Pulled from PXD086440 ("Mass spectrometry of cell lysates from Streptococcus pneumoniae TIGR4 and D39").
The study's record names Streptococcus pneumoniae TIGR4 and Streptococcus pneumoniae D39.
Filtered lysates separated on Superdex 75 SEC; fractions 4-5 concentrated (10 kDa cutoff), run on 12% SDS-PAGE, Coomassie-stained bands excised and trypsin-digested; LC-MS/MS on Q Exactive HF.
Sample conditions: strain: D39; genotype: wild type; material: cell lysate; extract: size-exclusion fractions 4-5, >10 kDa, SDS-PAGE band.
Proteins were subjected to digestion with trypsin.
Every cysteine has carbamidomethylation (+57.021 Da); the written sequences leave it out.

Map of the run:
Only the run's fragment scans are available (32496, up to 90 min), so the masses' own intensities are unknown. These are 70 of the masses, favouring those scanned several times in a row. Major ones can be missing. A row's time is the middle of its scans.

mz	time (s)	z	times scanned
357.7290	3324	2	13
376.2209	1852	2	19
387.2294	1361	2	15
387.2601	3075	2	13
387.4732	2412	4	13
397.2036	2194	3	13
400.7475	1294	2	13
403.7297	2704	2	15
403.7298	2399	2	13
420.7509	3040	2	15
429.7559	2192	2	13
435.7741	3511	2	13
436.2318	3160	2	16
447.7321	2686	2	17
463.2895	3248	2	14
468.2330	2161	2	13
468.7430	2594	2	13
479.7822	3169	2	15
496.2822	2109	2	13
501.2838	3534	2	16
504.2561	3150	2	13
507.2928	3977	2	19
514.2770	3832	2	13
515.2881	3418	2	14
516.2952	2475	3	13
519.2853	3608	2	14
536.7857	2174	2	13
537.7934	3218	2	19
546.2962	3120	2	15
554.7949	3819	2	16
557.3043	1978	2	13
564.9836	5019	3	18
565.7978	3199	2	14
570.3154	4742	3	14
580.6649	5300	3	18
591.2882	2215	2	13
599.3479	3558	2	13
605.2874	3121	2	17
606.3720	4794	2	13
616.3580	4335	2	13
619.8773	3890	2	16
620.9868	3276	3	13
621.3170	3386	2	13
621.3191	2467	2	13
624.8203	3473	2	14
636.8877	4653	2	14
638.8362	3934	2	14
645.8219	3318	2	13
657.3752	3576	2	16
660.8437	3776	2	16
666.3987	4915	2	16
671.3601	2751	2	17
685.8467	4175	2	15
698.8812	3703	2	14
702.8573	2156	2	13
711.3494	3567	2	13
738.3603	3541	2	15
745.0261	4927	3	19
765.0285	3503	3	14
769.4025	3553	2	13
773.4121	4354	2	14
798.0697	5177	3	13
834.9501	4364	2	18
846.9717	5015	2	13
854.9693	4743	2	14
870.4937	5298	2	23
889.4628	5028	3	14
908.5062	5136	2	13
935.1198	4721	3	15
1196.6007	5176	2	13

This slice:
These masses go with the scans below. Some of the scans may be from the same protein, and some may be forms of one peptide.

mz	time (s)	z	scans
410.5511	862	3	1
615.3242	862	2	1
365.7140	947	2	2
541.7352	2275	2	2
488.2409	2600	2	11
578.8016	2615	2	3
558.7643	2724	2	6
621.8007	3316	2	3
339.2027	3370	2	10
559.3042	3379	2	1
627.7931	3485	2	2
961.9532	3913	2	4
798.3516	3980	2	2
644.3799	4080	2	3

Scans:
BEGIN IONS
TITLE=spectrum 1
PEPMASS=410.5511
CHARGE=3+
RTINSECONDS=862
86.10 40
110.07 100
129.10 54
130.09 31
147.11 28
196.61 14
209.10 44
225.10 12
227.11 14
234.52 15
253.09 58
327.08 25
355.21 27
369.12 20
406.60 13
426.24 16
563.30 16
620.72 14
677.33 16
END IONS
Putative peptide: DHTTVIHAHAK (prob. 99%)
Protein: Chromosomal replication initiator protein DnaA (dnaA, Q04N63)
Assigned peaks: imm. L/I = 86.10, imm. H = 110.07, y1-H2O = 129.10, y1-NH3 = 130.09, y1 = 147.11, HA internal = 209.10, a2 = 225.10, b2 = 253.09, y3 = 355.21, y4 = 426.24, y5 = 563.30

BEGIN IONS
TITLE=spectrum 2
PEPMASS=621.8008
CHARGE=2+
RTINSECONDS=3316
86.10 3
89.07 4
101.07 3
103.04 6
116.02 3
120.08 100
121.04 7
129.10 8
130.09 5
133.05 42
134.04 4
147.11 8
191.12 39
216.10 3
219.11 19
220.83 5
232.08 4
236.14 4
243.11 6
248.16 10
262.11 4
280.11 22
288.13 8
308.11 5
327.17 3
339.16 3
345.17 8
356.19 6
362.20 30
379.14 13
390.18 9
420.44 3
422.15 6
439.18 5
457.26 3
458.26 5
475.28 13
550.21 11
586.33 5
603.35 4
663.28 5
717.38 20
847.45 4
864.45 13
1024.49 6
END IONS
Putative peptide: FACFNQINTK (prob. 99%)
Protein: Glycine--tRNA ligase beta subunit (glyS, Q04JM8)
Assigned peaks: imm. L/I = 86.10, imm. Q = 101.07, imm. F = 120.08, y1-H2O = 129.10, y1-NH3 = 130.09, y1 = 147.11, a2 = 191.12, NT internal = 216.10, b2 = 219.11, NQ internal = 243.11, y2 = 248.16, CF-CO internal = 280.11, CF internal = 308.11, y3-NH3 = 345.17, NQI internal = 356.19, y3 = 362.20, b3 = 379.14, CFN internal = 422.15, y4-NH3 = 458.26, y4 = 475.28, y5-NH3 = 586.33, y5 = 603.35, y6 = 717.38, y7 = 864.45, y8 = 1024.49

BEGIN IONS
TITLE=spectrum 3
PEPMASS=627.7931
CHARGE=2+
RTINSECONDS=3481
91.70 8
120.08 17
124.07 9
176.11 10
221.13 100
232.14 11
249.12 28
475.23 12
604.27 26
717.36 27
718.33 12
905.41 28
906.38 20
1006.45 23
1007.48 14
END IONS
Putative peptide: TFTGMLEENGR (prob. 99%)
Protein: Oligopeptide transport ATP-binding protein AmiE (amiE, P0A2U8)
Assigned peaks: imm. F = 120.08, a2 = 221.13, y2 = 232.14, b2 = 249.12, y4 = 475.23, y5 = 604.27, y6 = 717.36, y8 = 905.41, y9 = 1006.45

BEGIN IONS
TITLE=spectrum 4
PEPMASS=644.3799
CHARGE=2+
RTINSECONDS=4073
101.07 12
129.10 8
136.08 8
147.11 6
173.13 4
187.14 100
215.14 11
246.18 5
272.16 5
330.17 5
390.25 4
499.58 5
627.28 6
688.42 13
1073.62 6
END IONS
Putative peptide: TIGSQITEVIVK (prob. 90%)
Protein: Oligopeptide transport ATP-binding protein AmiE (amiE, P0A2U8)
Assigned peaks: imm. Q = 101.07, y1-H2O = 129.10, y1 = 147.11, a2 = 187.14, b2 = 215.14, y2 = 246.18, b3 = 272.16, y6 = 688.42, y10 = 1073.62

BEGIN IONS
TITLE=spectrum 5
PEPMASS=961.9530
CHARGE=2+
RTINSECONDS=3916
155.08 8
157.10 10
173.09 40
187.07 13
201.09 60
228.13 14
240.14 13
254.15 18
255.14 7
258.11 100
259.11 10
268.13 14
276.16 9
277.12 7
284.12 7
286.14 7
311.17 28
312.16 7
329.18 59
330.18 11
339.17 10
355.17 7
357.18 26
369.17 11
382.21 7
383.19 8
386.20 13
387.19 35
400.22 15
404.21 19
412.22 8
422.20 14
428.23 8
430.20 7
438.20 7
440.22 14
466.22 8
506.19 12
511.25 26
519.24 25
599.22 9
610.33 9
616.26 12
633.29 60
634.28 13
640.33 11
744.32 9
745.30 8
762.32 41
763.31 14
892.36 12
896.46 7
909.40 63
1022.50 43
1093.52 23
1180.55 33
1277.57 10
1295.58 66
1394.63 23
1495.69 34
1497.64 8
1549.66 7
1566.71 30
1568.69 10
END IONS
Putative peptide: AEGVATVDSALFENDQEK (prob. 99%)
Protein: Glycine--tRNA ligase beta subunit (glyS, Q04JM8)
Assigned peaks: GV internal = 157.10, a2 = 173.09, EG internal = 187.07, b2 = 201.09, GVA internal = 228.13, b3 = 258.11, EGV-H2O internal = 268.13, y2 = 276.16, FE internal = 277.12, EGV internal = 286.14, a4 = 329.18, b4-H2O = 339.17, b4 = 357.18, y3-H2O = 386.20, y3-NH3 = 387.19, y3 = 404.21, FEND internal = 506.19, b6-H2O = 511.25, y4 = 519.24, b7-H2O = 610.33, y5-NH3 = 616.26, y5 = 633.29, y6-H2O = 744.32, y6-NH3 = 745.30, y6 = 762.32, y7-NH3 = 892.36, y7 = 909.40, y8 = 1022.50, y9 = 1093.52, y10 = 1180.55, y11-H2O = 1277.57, y11 = 1295.58, y12 = 1394.63, y13 = 1495.69, y14 = 1566.71

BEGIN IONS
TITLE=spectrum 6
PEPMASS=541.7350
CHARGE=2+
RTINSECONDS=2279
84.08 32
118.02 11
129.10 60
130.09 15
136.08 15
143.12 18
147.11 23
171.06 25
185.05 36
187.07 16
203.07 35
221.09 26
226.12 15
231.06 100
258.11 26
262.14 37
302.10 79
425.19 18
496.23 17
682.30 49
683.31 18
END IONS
Putative peptide: DDAVGEAYDK (prob. 99%)
Protein: tRNA N6-adenosine threonylcarbamoyltransferase (tsaD, Q04MU2)
Assigned peaks: imm. K-NH3 = 84.08, y1-H2O = 129.10, y1-NH3 = 130.09, imm. Y = 136.08, y1 = 147.11, DA internal = 187.07, a2 = 203.07, b2 = 231.06, GEA internal = 258.11, y2 = 262.14, b3 = 302.10, y4 = 496.23, y6 = 682.30

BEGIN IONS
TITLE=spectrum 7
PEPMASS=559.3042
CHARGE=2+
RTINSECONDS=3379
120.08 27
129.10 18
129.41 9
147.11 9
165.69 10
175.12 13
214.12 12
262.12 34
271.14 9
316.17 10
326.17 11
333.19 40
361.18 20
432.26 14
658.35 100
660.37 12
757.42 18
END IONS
Putative peptide: FGGVVPEVASR (prob. 99%)
Protein: tRNA N6-adenosine threonylcarbamoyltransferase (tsaD, Q04MU2)
Assigned peaks: imm. F = 120.08, y1 = 175.12, GGV internal = 214.12, b3 = 262.12, y3 = 333.19, b4 = 361.18, y4 = 432.26, y6 = 658.35, y7 = 757.42

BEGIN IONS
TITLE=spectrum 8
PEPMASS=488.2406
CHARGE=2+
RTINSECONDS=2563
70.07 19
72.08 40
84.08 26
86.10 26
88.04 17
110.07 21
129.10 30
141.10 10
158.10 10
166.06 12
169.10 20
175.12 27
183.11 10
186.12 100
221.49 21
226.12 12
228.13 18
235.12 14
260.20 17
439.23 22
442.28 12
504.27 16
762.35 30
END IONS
Putative peptide: unassigned

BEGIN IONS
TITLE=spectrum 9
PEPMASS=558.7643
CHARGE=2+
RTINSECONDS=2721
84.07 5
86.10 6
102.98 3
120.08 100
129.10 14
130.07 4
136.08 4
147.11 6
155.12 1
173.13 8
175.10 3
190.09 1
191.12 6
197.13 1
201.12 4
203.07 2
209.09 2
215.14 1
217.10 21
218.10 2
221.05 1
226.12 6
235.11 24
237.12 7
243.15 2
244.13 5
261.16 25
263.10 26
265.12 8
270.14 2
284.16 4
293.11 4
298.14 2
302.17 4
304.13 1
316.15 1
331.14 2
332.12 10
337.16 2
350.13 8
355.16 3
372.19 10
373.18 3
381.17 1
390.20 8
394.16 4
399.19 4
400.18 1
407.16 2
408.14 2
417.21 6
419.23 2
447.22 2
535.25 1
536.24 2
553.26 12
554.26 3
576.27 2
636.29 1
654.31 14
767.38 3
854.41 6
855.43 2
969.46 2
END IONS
Putative peptide: FDSLTYENK (prob. 99%)
Protein: Glycine--tRNA ligase beta subunit (glyS, Q04JM8)
Assigned peaks: imm. L/I = 86.10, imm. F = 120.08, y1-H2O = 129.10, imm. Y = 136.08, y1 = 147.11, SL-CO internal = 173.13, LT-H2O internal = 197.13, SL internal = 201.12, DS internal = 203.07, LT internal = 215.14, a2 = 235.11, TY-CO internal = 237.12, y2-H2O = 243.15, y2-NH3 = 244.13, y2 = 261.16, b2 = 263.10, TY internal = 265.12, SLT-H2O internal = 284.16, YE internal = 293.11, DSL-H2O internal = 298.14, SLT internal = 302.17, DSL internal = 316.15, b3-H2O = 332.12, b3 = 350.13, y3-H2O = 372.19, y3-NH3 = 373.18, y3 = 390.20, TYE internal = 394.16, YEN internal = 407.16, y4-H2O = 535.25, y4-NH3 = 536.24, y4 = 553.26, y5-H2O = 636.29, y5 = 654.31, y6 = 767.38, y7 = 854.41, y8 = 969.46

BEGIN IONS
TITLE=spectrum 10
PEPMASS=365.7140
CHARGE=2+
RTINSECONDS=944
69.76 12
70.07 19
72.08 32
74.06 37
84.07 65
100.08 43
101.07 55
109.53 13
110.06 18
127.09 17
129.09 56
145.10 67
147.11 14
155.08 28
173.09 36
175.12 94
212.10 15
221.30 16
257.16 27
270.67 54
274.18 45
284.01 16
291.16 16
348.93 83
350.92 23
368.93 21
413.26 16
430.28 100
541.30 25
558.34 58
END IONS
Putative peptide: ATQGVVR (prob. 95%)
Protein: Glycine--tRNA ligase beta subunit (glyS, Q04JM8)
Assigned peaks: imm. V = 72.08, imm. T = 74.06, imm. Q = 101.07, a2 = 145.10, b2-H2O = 155.08, b2 = 173.09, y1 = 175.12, y2-NH3 = 257.16, y2 = 274.18, y4-NH3 = 413.26, y4 = 430.28, y5-NH3 = 541.30, y5 = 558.34

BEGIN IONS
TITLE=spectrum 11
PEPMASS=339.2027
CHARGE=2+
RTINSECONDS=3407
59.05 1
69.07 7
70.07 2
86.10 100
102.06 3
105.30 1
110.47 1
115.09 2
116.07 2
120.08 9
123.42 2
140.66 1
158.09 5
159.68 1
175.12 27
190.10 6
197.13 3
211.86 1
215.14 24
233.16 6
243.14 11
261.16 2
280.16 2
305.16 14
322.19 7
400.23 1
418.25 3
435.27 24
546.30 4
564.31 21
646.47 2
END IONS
Putative peptide: no reliable match

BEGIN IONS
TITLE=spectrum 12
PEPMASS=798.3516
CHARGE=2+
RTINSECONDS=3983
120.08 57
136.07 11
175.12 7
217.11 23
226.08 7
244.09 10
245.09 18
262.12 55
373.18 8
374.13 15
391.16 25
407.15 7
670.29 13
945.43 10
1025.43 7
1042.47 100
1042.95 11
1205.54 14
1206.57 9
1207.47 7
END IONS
Putative peptide: FNEYPFQYSGGMR (prob. 99%)
Protein: Oligopeptide transport ATP-binding protein AmiE (amiE, P0A2U8)
Assigned peaks: imm. F = 120.08, imm. Y = 136.07, y1 = 175.12, NE-H2O internal = 226.08, NE internal = 244.09, b2-NH3 = 245.09, b2 = 262.12, b3-NH3 = 374.13, b3 = 391.16, NEY internal = 407.15, y6 = 670.29, y8 = 945.43, y9 = 1042.47, y10 = 1205.54

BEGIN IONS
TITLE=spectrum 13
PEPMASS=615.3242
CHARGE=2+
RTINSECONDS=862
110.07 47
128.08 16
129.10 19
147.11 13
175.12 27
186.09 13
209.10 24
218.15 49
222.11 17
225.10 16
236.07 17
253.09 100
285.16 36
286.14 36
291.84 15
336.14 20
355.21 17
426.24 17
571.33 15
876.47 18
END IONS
The same neutral mass as scan 1, at another charge and at about the same time. Recurring here: scan 1's b2, y1, y3 and y4.
Putative peptide: DHTTVIHAHAK (prob. 99%)
Protein: Chromosomal replication initiator protein DnaA (dnaA, Q04N63)
Assigned peaks: imm. H = 110.07, y1 = 147.11, HA internal = 209.10, y2 = 218.15, a2 = 225.10, b2 = 253.09, y3 = 355.21, y4 = 426.24

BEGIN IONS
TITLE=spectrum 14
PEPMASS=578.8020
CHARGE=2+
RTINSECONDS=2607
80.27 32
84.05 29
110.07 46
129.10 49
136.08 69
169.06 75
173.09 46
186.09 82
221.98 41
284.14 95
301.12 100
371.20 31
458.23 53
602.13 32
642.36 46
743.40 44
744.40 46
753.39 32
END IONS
Putative peptide: GQDLTALSSHK (prob. 99%)
Protein: Oligopeptide transport ATP-binding protein AmiE (amiE, P0A2U8)
Assigned peaks: imm. H = 110.07, y1-H2O = 129.10, b2-NH3 = 169.06, TA internal = 173.09, b2 = 186.09, b3 = 301.12, y3 = 371.20, y4 = 458.23, y6 = 642.36, y7 = 743.40

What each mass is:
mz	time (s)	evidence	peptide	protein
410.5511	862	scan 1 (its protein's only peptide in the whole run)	DHTTVIHAHAK	dnaA (rests on one peptide)
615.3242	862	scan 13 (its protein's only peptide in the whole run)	DHTTVIHAHAK	dnaA (rests on one peptide)
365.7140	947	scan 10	ATQGVVR	glyS
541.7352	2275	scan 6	DDAVGEAYDK	tsaD
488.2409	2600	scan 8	unknown	-
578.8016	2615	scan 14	GQDLTALSSHK	amiE
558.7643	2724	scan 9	FDSLTYENK	glyS
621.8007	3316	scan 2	FACFNQINTK	glyS
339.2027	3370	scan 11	unknown	-
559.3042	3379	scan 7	FGGVVPEVASR	tsaD
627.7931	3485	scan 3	TFTGMLEENGR	amiE
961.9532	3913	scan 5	AEGVATVDSALFENDQEK	glyS
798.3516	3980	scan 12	FNEYPFQYSGGMR	amiE
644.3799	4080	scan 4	TIGSQITEVIVK	amiE

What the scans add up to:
- Scans 2, 5, 9 and 10: 4 peptides of Glycine--tRNA ligase beta subunit (glyS, Q04JM8). These scans cover residues 482-488, 511-519, 589-606 and 669-678 of its 678 residues.
- Scans 3, 4, 12 and 14: 4 peptides of Oligopeptide transport ATP-binding protein AmiE (amiE, P0A2U8). These scans cover residues 57-67, 77-87, 113-124 and 153-165 of its 355 residues.
- Scans 6 and 7: 2 peptides of tRNA N6-adenosine threonylcarbamoyltransferase (tsaD, Q04MU2). These scans cover residues 42-52 and 161-170 of its 336 residues.